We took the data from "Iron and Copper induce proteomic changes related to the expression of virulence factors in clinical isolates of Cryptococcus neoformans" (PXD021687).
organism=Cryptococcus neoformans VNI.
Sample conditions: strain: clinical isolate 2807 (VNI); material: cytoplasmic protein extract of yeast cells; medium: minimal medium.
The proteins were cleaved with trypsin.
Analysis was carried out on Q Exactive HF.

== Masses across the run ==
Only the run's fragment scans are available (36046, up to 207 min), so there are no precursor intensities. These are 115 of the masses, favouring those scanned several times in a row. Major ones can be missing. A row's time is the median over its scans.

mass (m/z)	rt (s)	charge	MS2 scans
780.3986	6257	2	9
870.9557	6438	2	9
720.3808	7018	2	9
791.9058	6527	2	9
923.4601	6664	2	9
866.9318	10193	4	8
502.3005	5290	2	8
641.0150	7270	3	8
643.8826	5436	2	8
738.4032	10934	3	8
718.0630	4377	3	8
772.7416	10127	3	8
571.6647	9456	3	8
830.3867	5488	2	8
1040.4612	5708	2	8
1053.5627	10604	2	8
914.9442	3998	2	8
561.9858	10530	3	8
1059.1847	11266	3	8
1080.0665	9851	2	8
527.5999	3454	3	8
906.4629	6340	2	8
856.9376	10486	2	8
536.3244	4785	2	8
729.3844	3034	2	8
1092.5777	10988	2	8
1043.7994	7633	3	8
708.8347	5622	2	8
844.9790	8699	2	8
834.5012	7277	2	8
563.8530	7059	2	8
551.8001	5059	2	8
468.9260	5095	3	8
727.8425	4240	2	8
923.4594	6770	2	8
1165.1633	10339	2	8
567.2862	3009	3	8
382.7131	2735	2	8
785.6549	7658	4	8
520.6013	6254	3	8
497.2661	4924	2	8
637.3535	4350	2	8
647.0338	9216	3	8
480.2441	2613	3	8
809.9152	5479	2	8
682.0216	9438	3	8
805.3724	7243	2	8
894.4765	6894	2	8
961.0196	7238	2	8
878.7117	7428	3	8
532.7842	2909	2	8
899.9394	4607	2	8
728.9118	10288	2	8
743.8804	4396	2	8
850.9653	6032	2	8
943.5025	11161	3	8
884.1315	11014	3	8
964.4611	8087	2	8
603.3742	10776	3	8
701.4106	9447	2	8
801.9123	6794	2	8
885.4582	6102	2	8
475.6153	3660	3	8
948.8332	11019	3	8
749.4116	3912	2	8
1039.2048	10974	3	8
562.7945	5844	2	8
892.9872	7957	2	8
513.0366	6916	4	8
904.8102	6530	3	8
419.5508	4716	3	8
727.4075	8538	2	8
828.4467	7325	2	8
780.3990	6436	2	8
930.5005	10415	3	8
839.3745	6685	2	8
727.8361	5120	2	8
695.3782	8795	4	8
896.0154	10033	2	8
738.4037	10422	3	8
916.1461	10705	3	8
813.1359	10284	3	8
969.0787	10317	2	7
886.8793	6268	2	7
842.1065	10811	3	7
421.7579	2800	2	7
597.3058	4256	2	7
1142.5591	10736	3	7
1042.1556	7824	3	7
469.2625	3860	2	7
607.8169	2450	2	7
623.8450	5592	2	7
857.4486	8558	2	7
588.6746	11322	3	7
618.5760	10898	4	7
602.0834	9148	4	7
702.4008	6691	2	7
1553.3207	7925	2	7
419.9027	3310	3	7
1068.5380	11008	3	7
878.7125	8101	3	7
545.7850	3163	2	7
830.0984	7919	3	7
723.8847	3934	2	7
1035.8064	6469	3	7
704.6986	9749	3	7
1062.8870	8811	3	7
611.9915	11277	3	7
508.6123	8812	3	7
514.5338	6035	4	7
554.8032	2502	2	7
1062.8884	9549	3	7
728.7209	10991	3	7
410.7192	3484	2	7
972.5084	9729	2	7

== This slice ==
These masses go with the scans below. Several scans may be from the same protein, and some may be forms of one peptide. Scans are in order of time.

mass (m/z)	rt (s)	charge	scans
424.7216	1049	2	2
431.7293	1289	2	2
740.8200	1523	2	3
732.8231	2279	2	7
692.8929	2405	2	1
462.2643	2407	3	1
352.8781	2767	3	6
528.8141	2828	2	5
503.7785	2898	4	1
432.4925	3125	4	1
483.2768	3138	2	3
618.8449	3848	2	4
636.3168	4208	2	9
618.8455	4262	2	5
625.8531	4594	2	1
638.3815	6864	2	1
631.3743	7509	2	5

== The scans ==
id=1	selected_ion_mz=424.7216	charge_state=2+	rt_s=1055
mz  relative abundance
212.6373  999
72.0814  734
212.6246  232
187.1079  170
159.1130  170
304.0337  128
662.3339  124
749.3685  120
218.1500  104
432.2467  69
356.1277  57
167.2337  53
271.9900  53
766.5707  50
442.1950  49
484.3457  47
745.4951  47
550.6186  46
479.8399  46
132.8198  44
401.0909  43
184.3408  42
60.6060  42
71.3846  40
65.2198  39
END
Candidate sequences: {"VSTEVDAK": 0.99}
Matched peaks:
218.15,y2
432.25,y4
662.33,y6
749.37,y7
187.11,b2
159.11,a2
72.08,imm(V)

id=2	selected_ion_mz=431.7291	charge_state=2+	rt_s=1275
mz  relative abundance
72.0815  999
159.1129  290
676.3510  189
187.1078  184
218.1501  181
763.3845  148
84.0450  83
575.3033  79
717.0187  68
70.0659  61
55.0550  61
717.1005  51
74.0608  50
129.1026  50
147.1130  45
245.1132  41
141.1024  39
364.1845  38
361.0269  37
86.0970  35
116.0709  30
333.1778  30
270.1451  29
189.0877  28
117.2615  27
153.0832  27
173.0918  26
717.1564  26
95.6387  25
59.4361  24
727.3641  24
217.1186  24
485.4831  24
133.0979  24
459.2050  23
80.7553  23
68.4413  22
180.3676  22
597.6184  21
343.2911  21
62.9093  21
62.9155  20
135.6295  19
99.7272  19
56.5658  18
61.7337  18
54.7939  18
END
Relative to scan 1, the neutral mass is about 14.01 Da heavier. The peaks in common include that scan's b2 and y2. Shifted by that mass: scan 1's y6 to 676.35, y7 to 763.38.
Candidate sequences: {"VSTE[Methyl]VDAK": 0.85, "none of these": 0.15}
Matched peaks:
147.11,y1
218.15,y2
333.18,y3
575.30,y5
676.35,y6
763.38,y7
187.11,b2
129.10,y1-18
270.15,b3-18
159.11,a2
189.09,int ST
217.12,int TE[Methyl]-28
245.11,int TE[Methyl]
72.08,imm(V)
74.06,imm(T)

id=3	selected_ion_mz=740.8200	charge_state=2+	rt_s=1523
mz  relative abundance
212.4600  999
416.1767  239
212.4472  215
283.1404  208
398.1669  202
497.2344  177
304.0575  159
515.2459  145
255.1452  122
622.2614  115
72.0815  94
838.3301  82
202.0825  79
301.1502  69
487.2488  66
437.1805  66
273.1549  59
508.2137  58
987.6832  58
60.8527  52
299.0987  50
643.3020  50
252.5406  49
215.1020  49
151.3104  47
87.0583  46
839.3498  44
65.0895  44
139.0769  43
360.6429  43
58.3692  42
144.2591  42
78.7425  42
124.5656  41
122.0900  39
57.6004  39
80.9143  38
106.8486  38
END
Candidate sequences: {"GGSVDVQSENAM[Oxidation]DR": 0.99}
Matched peaks:
437.18,y3
508.21,y4
622.26,y5
838.33,y7
202.08,b3
301.15,b4
416.18,b5
515.25,b6
643.30,b7
283.14,b4-18
398.17,b5-18
497.23,b6-18
273.15,a4
487.25,a6
72.08,imm(V)

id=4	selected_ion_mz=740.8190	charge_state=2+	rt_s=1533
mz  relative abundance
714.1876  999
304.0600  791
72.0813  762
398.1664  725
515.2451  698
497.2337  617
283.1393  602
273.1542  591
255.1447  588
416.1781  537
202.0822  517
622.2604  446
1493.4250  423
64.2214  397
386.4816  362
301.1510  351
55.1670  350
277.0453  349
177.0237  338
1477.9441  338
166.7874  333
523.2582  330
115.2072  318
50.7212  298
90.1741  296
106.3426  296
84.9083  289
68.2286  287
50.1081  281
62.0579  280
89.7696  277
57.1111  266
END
Same precursor as scan 3 and at about the same time. The peaks in common include that scan's b3, b4, b5, b6 and y5.
Candidate sequences: {"GGSVDVQSENAM[Oxidation]DR": 0.90}
Matched peaks:
622.26,y5
202.08,b3
301.15,b4
416.18,b5
515.25,b6
283.14,b4-18
398.17,b5-18
497.23,b6-18
273.15,a4
72.08,imm(V)

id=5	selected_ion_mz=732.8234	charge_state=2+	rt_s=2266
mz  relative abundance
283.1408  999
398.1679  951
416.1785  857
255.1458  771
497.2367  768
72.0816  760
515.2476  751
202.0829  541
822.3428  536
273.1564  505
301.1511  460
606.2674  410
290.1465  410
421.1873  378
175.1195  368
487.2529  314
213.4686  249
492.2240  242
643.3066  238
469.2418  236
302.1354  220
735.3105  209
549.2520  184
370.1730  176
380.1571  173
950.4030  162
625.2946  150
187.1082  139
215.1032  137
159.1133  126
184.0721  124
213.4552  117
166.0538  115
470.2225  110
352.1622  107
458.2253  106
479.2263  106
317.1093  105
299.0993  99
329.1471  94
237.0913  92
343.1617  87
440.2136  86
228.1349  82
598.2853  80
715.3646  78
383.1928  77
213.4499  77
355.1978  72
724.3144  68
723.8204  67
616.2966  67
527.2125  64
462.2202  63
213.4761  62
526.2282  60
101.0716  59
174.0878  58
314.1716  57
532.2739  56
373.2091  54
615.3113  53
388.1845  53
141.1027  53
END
Compared with scan 4, this peptide measures about 15.99 Da lighter. The peaks in common include scan 4's b3, b4, b5 and b6. Moved by the same mass: that scan's y5 to 606.27.
Candidate sequences: {"GGSVDVQSENAMDR": 0.99}
Matched peaks:
175.12,y1
290.15,y2
421.19,y3
492.22,y4
606.27,y5
735.31,y6
822.34,y7
950.40,y8
202.08,b3
301.15,b4
416.18,b5
515.25,b6
643.31,b7
184.07,b3-18
283.14,b4-18
398.17,b5-18
497.24,b6-18
625.29,b7-18
174.09,a3
273.16,a4
388.18,a5
487.25,a6
615.31,a7
723.82,precursor-18^2
724.31,precursor-17^2
159.11,int SV-28
187.11,int SV
215.10,int VD
228.13,int VQ
302.14,int SVD
314.17,int VDV
343.16,int DVQ
72.08,imm(V)
101.07,imm(Q)

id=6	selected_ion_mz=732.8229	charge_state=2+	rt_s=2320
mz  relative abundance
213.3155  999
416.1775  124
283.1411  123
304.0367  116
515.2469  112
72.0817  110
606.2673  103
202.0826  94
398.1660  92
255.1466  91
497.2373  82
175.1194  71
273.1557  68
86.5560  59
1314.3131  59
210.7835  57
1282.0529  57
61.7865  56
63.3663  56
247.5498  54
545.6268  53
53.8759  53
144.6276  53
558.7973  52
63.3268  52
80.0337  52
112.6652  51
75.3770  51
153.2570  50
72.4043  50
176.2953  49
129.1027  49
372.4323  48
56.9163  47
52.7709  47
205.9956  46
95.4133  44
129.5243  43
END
Same precursor as scan 5. Recurring here: scan 5's b3, b5, b6, y1 and y5.
Candidate sequences: {"GGSVDVQSENAMDR": 0.90}
Matched peaks:
175.12,y1
606.27,y5
202.08,b3
416.18,b5
515.25,b6
283.14,b4-18
398.17,b5-18
497.24,b6-18
72.08,imm(V)

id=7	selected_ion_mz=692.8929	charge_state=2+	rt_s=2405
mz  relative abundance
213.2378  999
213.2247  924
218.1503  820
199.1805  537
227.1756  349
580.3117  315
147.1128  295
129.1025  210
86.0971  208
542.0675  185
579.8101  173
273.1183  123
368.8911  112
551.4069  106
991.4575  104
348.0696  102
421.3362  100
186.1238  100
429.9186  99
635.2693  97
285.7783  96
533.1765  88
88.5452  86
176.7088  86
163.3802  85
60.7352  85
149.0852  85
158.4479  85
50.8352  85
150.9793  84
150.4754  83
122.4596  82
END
Candidate sequences: {"IIPGRVSTEVDAK": 0.90}
Matched peaks:
147.11,y1
218.15,y2
579.81,y11^2
227.18,b2
129.10,y1-18
199.18,a2
86.10,imm(L/I)

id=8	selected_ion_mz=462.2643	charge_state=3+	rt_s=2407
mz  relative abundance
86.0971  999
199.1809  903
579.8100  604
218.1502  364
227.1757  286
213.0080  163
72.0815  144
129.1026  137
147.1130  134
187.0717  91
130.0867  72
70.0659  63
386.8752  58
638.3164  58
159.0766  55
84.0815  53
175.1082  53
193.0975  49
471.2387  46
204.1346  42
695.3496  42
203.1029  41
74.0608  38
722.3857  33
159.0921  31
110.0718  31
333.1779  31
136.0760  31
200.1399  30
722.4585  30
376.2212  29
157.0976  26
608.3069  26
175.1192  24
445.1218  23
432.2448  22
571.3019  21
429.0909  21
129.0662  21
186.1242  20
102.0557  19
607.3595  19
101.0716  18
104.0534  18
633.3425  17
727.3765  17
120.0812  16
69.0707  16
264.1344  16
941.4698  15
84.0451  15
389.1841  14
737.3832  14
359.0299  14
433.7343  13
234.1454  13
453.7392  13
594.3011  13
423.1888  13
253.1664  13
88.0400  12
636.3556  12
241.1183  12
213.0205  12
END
Same neutral mass as scan 7, in a different charge state and at about the same time. Shared peaks include scan 7's b2, y1, y2 and y11^2.
Candidate sequences: {"IIPGRVSTEVDAK": 0.99}
Matched peaks:
147.11,y1
74.06,y1^2
218.15,y2
333.18,y3
432.24,y4
579.81,y11^2
386.88,y11^3
636.36,y12^2
227.18,b2
129.10,y1-18
130.09,y1-17
200.14,y2-18
571.30,y11-17^2
199.18,a2
159.08,int DA-28
187.07,int DA
70.07,imm(P)
72.08,imm(V)
84.05,imm(E-18)
84.08,imm(K-17)
86.10,imm(L/I)
88.04,imm(D)
102.06,imm(E)

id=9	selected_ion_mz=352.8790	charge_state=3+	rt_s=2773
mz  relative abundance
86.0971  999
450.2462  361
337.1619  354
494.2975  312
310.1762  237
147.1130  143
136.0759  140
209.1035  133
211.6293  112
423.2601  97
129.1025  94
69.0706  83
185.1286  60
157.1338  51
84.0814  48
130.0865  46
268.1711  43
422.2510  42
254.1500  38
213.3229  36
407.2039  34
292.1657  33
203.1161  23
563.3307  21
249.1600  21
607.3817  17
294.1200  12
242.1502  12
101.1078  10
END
Candidate sequences: {"AHQIIALYK": 0.99}
Matched peaks:
147.11,y1
310.18,y2
423.26,y3
494.30,y4
607.38,y5
209.10,b2
337.16,b3
450.25,b4
563.33,b5
129.10,y1-18
130.09,y1-17
292.17,y2-18
422.25,a4
157.13,int IA-28
185.13,int IA
242.15,int QI
84.08,imm(K-17)
86.10,imm(L/I)
101.11,imm(K)
136.08,imm(Y)

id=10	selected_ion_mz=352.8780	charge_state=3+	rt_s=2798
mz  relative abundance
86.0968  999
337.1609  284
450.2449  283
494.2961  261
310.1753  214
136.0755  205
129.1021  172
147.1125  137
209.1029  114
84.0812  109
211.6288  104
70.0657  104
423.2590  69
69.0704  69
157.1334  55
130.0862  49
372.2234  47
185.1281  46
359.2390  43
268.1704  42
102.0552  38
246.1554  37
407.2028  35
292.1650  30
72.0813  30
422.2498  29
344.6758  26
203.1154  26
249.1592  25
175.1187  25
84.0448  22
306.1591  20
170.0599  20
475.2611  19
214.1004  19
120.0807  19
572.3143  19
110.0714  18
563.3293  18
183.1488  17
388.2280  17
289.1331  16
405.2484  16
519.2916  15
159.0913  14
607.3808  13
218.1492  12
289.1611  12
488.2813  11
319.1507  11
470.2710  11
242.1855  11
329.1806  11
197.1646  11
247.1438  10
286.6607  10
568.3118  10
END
The same precursor as scan 9 and at about the same time. The peaks in common include scan 9's b3, b4, b5, y1, y2, y3, y4 and y5.
Candidate sequences: {"AHQIIALYK": 0.99}
Matched peaks:
147.11,y1
310.18,y2
423.26,y3
494.30,y4
607.38,y5
209.10,b2
337.16,b3
450.24,b4
563.33,b5
129.10,y1-18
130.09,y1-17
292.17,y2-18
405.25,y3-18
319.15,b3-18
422.25,a4
157.13,int IA-28
185.13,int IA
84.04,imm(Q-17)
84.08,imm(K-17)
86.10,imm(L/I)
110.07,imm(H)
136.08,imm(Y)

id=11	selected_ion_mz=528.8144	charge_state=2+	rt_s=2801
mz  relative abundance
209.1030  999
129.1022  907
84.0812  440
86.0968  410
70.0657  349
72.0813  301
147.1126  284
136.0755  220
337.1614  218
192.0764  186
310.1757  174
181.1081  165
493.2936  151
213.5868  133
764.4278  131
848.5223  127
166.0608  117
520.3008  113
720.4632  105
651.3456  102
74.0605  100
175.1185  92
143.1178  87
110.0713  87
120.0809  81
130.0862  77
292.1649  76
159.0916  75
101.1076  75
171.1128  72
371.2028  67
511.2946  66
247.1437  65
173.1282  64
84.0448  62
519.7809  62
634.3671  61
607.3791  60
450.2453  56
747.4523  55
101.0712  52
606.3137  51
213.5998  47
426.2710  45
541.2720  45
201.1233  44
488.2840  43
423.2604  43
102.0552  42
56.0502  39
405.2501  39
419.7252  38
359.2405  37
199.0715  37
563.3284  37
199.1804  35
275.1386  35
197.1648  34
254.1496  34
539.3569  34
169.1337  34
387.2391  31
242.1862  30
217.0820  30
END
The same neutral mass as scan 9, in a different charge state and at about the same time. The peaks in common include scan 9's b2, b3, b4, b5, y1, y2, y3 and y5.
Candidate sequences: {"AHQIIALYK": 0.99}
Matched peaks:
147.11,y1
310.18,y2
423.26,y3
607.38,y5
720.46,y6
848.52,y7
493.29,y8^2
209.10,b2
337.16,b3
450.25,b4
563.33,b5
634.37,b6
747.45,b7
129.10,y1-18
130.09,y1-17
292.16,y2-18
405.25,y3-18
181.11,a2
520.30,precursor-17^2
426.27,int QIIA
84.04,imm(Q-17)
84.08,imm(K-17)
86.10,imm(L/I)
101.07,imm(Q)
101.11,imm(K)
110.07,imm(H)
136.08,imm(Y)

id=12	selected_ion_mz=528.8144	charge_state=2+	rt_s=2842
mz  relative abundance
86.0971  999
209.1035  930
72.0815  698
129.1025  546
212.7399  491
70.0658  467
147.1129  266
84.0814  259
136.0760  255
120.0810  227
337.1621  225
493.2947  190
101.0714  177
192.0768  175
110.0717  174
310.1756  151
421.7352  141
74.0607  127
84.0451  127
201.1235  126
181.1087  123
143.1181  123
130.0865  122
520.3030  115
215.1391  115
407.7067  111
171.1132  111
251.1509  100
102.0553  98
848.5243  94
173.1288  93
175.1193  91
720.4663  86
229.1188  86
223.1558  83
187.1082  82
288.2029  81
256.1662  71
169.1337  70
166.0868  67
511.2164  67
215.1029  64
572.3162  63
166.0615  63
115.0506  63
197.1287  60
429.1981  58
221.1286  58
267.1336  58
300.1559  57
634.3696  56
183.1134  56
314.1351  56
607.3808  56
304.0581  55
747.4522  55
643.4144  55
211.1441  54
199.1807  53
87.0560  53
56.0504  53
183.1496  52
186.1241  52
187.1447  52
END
The same precursor as scan 11. Shared peaks include scan 11's b6, b7, y1, y2, y5, y6, y7 and y8^2.
Candidate sequences: {"AHQIIALYK": 0.99}
Matched peaks:
147.11,y1
310.18,y2
607.38,y5
720.47,y6
848.52,y7
493.29,y8^2
209.10,b2
337.16,b3
634.37,b6
747.45,b7
129.10,y1-18
130.09,y1-17
181.11,a2
520.30,precursor-17^2
84.05,imm(Q-17)
84.08,imm(K-17)
86.10,imm(L/I)
101.07,imm(Q)
110.07,imm(H)
136.08,imm(Y)

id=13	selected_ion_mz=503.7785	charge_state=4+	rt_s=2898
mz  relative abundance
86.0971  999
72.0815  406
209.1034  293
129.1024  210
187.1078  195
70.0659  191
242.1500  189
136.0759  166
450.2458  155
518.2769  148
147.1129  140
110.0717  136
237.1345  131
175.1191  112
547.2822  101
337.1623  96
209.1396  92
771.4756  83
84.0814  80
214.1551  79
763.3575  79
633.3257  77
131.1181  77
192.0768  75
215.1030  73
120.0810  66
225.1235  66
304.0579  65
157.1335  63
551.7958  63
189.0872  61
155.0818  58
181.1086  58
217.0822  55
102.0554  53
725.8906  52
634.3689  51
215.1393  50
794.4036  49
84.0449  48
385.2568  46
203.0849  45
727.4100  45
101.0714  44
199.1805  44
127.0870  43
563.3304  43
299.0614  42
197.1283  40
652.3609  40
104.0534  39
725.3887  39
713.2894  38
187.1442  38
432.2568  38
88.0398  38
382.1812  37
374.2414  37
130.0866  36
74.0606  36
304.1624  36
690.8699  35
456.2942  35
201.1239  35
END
Relative to scan 9, this peptide measures about 955.47 Da heavier. Shared peaks include that scan's b2, b3, b4 and b5.
Candidate sequences: {"AHQIIALYKEQGIDKER": 0.99}
Matched peaks:
175.12,y1
304.16,y2
432.26,y3
547.28,y4
551.80,y9^2
633.33,y10^2
725.39,y12^2
209.10,b2
337.16,b3
450.25,b4
563.33,b5
634.37,b6
181.11,a2
84.04,imm(E-18)
84.08,imm(K-17)
86.10,imm(L/I)
88.04,imm(D)
101.07,imm(Q)
102.06,imm(E)
110.07,imm(H)
136.08,imm(Y)
725.89,y12^2 M+1

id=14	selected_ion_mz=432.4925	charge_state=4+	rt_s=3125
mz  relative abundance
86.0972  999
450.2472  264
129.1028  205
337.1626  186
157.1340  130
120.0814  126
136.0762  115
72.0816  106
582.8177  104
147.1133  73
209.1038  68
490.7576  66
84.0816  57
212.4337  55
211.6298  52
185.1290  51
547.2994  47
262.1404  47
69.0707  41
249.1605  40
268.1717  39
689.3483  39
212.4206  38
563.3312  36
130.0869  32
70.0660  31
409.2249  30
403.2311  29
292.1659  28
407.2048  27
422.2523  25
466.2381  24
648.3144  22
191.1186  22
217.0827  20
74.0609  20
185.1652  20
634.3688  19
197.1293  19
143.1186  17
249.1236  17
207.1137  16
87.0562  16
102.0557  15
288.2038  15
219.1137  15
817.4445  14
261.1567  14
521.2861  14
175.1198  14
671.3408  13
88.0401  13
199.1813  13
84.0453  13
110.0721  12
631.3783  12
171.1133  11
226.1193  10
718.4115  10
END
Against scan 13, this peptide measures about 285.14 Da lighter. Recurring here: scan 13's b2, b3, b4, b5 and b6. Moved by the same mass, divided by the ion's charge: scan 13's y3 to 147.11 (y1 here), y4 to 262.14 (y2 here), y9^2 to 409.22 (y7^2 here), y10^2 to 490.76 (y8^2 here), y12^2 to 582.82 (y10^2 here).
Candidate sequences: {"AHQIIALYKEQGIDK": 0.99}
Matched peaks:
147.11,y1
74.06,y1^2
262.14,y2
689.35,y6
817.44,y7
409.22,y7^2
490.76,y8^2
547.30,y9^2
582.82,y10^2
209.10,b2
337.16,b3
450.25,b4
563.33,b5
634.37,b6
129.10,y1-18
130.09,y1-17
671.34,y6-18
422.25,a4
143.12,int GI-28
157.13,int IA-28
171.11,int GI
185.13,int IA
292.17,int YK
84.05,imm(E-18)
84.08,imm(K-17)
86.10,imm(L/I)
88.04,imm(D)
102.06,imm(E)
110.07,imm(H)
136.08,imm(Y)

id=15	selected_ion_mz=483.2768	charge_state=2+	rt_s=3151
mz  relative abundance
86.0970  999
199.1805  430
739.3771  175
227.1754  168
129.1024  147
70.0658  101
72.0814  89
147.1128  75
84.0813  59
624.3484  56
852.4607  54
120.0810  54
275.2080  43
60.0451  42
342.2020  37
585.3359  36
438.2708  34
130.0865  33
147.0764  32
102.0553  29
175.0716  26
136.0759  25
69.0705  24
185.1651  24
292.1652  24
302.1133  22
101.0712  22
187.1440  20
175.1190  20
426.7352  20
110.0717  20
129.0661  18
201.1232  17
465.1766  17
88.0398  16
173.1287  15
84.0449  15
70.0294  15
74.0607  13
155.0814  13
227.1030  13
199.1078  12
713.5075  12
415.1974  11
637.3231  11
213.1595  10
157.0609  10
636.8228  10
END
Candidate sequences: {"ILDWYKK": 0.99}
Matched peaks:
147.11,y1
275.21,y2
438.27,y3
624.35,y4
739.38,y5
852.46,y6
426.74,y6^2
227.18,b2
342.20,b3
129.10,y1-18
130.09,y1-17
199.18,a2
292.17,int YK
302.11,int DW
415.20,int LDW
465.18,int DWY
84.08,imm(K-17)
86.10,imm(L/I)
88.04,imm(D)
136.08,imm(Y)

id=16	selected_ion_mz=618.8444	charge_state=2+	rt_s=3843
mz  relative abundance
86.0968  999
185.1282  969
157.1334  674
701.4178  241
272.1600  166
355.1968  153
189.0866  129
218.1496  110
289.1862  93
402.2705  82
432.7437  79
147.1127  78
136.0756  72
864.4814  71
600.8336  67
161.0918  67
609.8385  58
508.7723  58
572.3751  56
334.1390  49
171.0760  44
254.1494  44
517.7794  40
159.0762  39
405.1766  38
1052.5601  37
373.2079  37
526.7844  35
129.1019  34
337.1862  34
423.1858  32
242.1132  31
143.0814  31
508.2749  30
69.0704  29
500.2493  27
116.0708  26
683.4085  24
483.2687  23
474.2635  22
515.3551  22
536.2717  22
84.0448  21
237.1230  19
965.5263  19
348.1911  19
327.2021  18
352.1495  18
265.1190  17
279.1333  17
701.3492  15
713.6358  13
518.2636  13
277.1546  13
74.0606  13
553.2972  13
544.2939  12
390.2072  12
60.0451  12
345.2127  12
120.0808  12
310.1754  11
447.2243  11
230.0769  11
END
Candidate sequences: {"IASTYEGILAAK": 0.99}
Matched peaks:
147.11,y1
218.15,y2
289.19,y3
402.27,y4
515.36,y5
572.38,y6
701.42,y7
864.48,y8
432.74,y8^2
965.53,y9
483.27,y9^2
1052.56,y10
526.78,y10^2
185.13,b2
272.16,b3
373.21,b4
536.27,b5
129.10,y1-18
683.41,y7-18
474.26,y9-18^2
517.78,y10-18^2
553.30,y11-18^2
254.15,b3-18
355.20,b4-18
518.26,b5-18
157.13,a2
345.21,a4
508.27,a5
609.84,precursor-18^2
143.08,int AA
159.08,int AS
161.09,int ST-28
171.08,int ST-18
189.09,int ST
237.12,int TY-28
265.12,int TY
334.14,int STY-18
352.15,int STY
423.19,int ASTY
60.05,imm(S)
74.06,imm(T)
84.04,imm(E-18)
86.10,imm(L/I)
136.08,imm(Y)

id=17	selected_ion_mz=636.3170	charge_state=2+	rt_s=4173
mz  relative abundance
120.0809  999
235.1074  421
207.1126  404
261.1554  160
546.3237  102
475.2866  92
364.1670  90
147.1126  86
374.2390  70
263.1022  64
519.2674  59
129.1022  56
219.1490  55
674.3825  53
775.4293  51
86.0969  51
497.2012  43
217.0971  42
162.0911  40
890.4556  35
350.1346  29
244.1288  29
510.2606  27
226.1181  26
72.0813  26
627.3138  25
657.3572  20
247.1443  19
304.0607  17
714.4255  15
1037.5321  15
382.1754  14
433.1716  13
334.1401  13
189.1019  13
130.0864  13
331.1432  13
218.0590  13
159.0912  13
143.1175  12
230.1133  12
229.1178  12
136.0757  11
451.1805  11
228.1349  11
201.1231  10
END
Candidate sequences: {"FSFDTQATINK": 0.99}
Matched peaks:
147.11,y1
261.16,y2
374.24,y3
475.29,y4
546.32,y5
674.38,y6
775.43,y7
890.46,y8
1037.53,y9
519.27,y9^2
235.11,b2
382.18,b3
497.20,b4
129.10,y1-18
130.09,y1-17
244.13,y2-17
657.36,y6-17
510.26,y9-18^2
217.10,b2-18
364.17,b3-18
207.11,a2
627.31,precursor-18^2
228.13,int IN
230.11,int TQ
263.10,int FD
350.13,int SFD
451.18,int SFDT
86.10,imm(L/I)
120.08,imm(F)

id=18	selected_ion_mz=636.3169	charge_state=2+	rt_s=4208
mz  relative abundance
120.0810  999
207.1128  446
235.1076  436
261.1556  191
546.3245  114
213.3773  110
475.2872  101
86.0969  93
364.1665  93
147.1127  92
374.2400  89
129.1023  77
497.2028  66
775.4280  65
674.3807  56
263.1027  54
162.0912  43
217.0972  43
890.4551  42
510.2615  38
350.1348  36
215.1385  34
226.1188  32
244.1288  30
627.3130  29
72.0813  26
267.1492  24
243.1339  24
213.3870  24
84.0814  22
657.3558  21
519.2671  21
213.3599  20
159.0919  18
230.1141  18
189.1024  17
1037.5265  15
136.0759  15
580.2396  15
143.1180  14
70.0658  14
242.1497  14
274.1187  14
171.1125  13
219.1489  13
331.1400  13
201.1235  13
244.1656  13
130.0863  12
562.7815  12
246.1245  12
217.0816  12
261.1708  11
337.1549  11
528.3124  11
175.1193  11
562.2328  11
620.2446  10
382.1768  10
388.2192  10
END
The same precursor as scan 17. Recurring here: scan 17's y3, y4, y5, y6, y7, y8, y9 and y9^2.
Candidate sequences: {"FSFDTQATINK": 0.99}
Matched peaks:
147.11,y1
261.16,y2
374.24,y3
475.29,y4
546.32,y5
674.38,y6
775.43,y7
388.22,y7^2
890.46,y8
1037.53,y9
519.27,y9^2
562.78,y10^2
235.11,b2
382.18,b3
497.20,b4
129.10,y1-18
130.09,y1-17
244.13,y2-17
528.31,y5-18
657.36,y6-17
510.26,y9-18^2
217.10,b2-18
364.17,b3-18
580.24,b5-18
207.11,a2
627.31,precursor-18^2
215.14,int TI
217.08,int DT
230.11,int TQ
263.10,int FD
350.13,int SFD
84.08,imm(K-17)
86.10,imm(L/I)
120.08,imm(F)

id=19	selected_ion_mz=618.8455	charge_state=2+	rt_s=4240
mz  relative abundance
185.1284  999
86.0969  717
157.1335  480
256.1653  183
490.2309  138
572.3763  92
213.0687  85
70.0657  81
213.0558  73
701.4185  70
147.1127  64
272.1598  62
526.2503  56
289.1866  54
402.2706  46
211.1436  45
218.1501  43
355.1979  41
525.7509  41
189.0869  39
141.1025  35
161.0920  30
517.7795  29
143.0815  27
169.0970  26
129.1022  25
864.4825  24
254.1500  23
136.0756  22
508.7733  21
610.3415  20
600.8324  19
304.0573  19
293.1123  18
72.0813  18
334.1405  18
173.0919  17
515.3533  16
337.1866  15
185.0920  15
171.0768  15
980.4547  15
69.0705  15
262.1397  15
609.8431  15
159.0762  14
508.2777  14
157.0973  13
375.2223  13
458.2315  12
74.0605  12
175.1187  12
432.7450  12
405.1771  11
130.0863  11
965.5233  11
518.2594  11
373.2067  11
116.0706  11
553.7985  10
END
The same precursor as scan 16, but 7 min later. Shared peaks include scan 16's y3, y4, y5, y6, y7, y8, y8^2 and y9.
Candidate sequences: {"IASTYEGILAAK": 0.99}
Matched peaks:
147.11,y1
218.15,y2
289.19,y3
402.27,y4
515.35,y5
572.38,y6
701.42,y7
864.48,y8
432.75,y8^2
965.52,y9
185.13,b2
272.16,b3
373.21,b4
129.10,y1-18
130.09,y1-17
517.78,y10-18^2
254.15,b3-18
355.20,b4-18
518.26,b5-18
157.13,a2
609.84,precursor-18^2
143.08,int AA
159.08,int AS
161.09,int ST-28
171.08,int ST-18
189.09,int ST
256.17,int LAA
293.11,int YE
74.06,imm(T)
86.10,imm(L/I)
136.08,imm(Y)
610.34,precursor-18^2 M+1

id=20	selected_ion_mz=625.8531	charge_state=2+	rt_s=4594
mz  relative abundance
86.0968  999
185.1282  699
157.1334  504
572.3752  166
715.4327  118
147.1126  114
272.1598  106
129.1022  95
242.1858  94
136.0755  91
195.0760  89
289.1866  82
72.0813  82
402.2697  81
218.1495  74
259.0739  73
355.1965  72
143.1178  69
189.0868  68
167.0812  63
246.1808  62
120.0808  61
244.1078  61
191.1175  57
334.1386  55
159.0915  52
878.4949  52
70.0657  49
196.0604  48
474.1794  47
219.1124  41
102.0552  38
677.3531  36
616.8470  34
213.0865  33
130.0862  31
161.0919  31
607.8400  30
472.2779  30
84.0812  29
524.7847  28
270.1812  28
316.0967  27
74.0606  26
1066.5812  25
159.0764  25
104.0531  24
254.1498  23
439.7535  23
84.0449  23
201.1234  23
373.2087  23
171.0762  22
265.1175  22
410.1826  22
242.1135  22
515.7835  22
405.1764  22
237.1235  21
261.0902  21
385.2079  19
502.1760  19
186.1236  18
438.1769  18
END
Relative to scan 19, this peptide measures about 14.02 Da heavier. Shared peaks include scan 19's b2, b3, b4, y1, y2, y3, y4 and y6. Moved by the same mass, divided by the ion's charge: scan 19's y7 to 715.43, y8 to 878.49, y8^2 to 439.75.
Candidate sequences: {"IASTYE[Methyl]GILAAK": 0.90}
Matched peaks:
147.11,y1
218.15,y2
289.19,y3
402.27,y4
572.38,y6
715.43,y7
878.49,y8
439.75,y8^2
1066.58,y10
185.13,b2
272.16,b3
373.21,b4
129.10,y1-18
130.09,y1-17
201.12,y2-17
524.78,y10-18^2
254.15,b3-18
355.20,b4-18
157.13,a2
616.85,precursor-18^2
159.08,int AS
161.09,int ST-28
171.08,int ST-18
189.09,int ST
237.12,int TY-28
265.12,int TY
74.06,imm(T)
84.08,imm(K-17)
86.10,imm(L/I)
136.08,imm(Y)

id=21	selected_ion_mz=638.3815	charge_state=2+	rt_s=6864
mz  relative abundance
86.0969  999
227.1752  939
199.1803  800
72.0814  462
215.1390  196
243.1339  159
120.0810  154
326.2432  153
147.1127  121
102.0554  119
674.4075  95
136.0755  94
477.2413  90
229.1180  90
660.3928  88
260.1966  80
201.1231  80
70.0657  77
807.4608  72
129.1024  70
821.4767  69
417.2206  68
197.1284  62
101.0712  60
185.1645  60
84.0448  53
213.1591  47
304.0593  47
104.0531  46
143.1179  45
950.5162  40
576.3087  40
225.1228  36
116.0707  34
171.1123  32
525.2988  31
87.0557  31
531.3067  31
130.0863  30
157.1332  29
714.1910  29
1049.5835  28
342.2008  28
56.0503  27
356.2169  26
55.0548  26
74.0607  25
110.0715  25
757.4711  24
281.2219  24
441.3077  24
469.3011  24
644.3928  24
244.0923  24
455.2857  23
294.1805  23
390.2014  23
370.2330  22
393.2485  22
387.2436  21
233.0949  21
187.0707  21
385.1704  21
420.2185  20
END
Candidate sequences: {"LLVEFGTE[Methyl]ILK": 0.45, "LLVE[Methyl]FGTEILK": 0.40, "none of these": 0.15}
Too few site-determining ions to place the modification firmly.
Matched peaks, assuming the first:
147.11,y1
260.20,y2
674.41,y6
821.48,y7
950.52,y8
1049.58,y9
525.30,y9^2
227.18,b2
326.24,b3
455.29,b4
129.10,y1-18
130.09,y1-17
199.18,a2
185.16,int LV-28
201.12,int VE-28
213.16,int LV
229.12,int VE
342.20,int LVE
370.23,int E[Methyl]IL
72.08,imm(V)
74.06,imm(T)
84.04,imm(E-18)
86.10,imm(L/I)
102.06,imm(E)
120.08,imm(F)

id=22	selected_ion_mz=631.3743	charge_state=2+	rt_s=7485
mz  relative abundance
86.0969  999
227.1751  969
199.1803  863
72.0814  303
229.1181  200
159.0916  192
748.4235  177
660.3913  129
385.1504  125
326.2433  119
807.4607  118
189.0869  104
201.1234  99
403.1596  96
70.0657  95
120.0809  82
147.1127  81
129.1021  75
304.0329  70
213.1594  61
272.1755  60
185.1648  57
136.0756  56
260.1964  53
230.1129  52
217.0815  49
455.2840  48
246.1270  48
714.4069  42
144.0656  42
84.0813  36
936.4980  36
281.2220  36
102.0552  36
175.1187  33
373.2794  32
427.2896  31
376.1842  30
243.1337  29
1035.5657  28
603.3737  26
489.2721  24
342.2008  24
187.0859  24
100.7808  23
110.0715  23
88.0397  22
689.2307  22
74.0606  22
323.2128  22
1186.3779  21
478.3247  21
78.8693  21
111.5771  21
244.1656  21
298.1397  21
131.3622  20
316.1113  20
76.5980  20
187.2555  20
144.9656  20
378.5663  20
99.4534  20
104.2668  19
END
Candidate sequences: {"LLVEFGTEILK": 0.99}
Matched peaks:
147.11,y1
260.20,y2
373.28,y3
603.37,y5
660.39,y6
807.46,y7
936.50,y8
1035.57,y9
227.18,b2
326.24,b3
455.28,b4
129.10,y1-18
199.18,a2
427.29,a4
185.16,int LV-28
201.12,int VE-28
213.16,int LV
229.12,int VE
243.13,int EI
342.20,int LVE
376.18,int VEF
489.27,int LVEF
72.08,imm(V)
74.06,imm(T)
84.08,imm(K-17)
86.10,imm(L/I)
102.06,imm(E)
120.08,imm(F)

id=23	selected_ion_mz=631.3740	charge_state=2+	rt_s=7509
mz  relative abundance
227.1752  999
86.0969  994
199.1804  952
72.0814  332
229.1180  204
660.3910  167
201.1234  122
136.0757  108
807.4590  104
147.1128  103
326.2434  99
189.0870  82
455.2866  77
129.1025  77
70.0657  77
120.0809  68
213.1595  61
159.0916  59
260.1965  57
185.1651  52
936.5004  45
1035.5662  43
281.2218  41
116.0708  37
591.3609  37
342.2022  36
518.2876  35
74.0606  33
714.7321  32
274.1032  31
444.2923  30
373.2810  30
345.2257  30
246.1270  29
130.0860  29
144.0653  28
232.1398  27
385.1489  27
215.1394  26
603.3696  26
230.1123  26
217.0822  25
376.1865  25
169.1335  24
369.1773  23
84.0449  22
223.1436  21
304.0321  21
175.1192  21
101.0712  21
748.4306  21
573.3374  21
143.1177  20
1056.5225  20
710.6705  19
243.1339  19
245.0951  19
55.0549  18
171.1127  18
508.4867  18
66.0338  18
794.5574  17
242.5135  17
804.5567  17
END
The same precursor as scan 22 and at about the same time. Recurring here: scan 22's y1, y2, y3, y5, y6, y7, y8 and y9.
Candidate sequences: {"LLVEFGTEILK": 0.99}
Matched peaks:
147.11,y1
260.20,y2
373.28,y3
603.37,y5
660.39,y6
807.46,y7
936.50,y8
1035.57,y9
518.29,y9^2
227.18,b2
326.24,b3
455.29,b4
129.10,y1-18
130.09,y1-17
199.18,a2
185.17,int LV-28
201.12,int VE-28
213.16,int LV
215.14,int EI-28
229.12,int VE
243.13,int EI
342.20,int LVE
376.19,int VEF
72.08,imm(V)
74.06,imm(T)
84.04,imm(E-18)
86.10,imm(L/I)
120.08,imm(F)

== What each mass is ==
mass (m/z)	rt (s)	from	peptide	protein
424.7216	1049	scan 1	VSTEVDAK	Transaldolase (J9VV89)
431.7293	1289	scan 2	VSTE[Methyl]VDAK	Transaldolase (J9VV89)
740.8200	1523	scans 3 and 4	GGSVDVQSENAM[Oxidation]DR	Transaldolase (J9VV89)
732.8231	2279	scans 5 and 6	GGSVDVQSENAMDR	Transaldolase (J9VV89)
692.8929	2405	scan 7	IIPGRVSTEVDAK	Transaldolase (J9VV89)
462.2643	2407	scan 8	IIPGRVSTEVDAK	Transaldolase (J9VV89)
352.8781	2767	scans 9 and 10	AHQIIALYK	Transaldolase (J9VV89)
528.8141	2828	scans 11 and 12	AHQIIALYK	Transaldolase (J9VV89)
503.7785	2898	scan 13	AHQIIALYKEQGIDKER	Transaldolase (J9VV89)
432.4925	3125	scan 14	AHQIIALYKEQGIDK	Transaldolase (J9VV89)
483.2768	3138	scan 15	ILDWYKK	Transaldolase (J9VV89)
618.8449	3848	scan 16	IASTYEGILAAK	Transaldolase (J9VV89)
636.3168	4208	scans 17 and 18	FSFDTQATINK	Transaldolase (J9VV89)
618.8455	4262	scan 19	IASTYEGILAAK	Transaldolase (J9VV89)
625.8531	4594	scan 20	IASTYE[Methyl]GILAAK	Transaldolase (J9VV89)
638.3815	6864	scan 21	LLVEFGTE[Methyl]ILK (site uncertain)	Transaldolase (J9VV89)
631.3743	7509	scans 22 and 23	LLVEFGTEILK	Transaldolase (J9VV89)

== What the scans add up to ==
- Scans 1, 2, 3, 4, 5, 6, 7, 8, 9, 10, 11, 12, 13, 14, 15, 16, 17, 18, 19, 20, 21, 22 and 23: 10 peptides of Transaldolase (CNAG_01984, J9VV89). These scans cover residues 64-129, 134-145 and 183-189 of its 323 residues.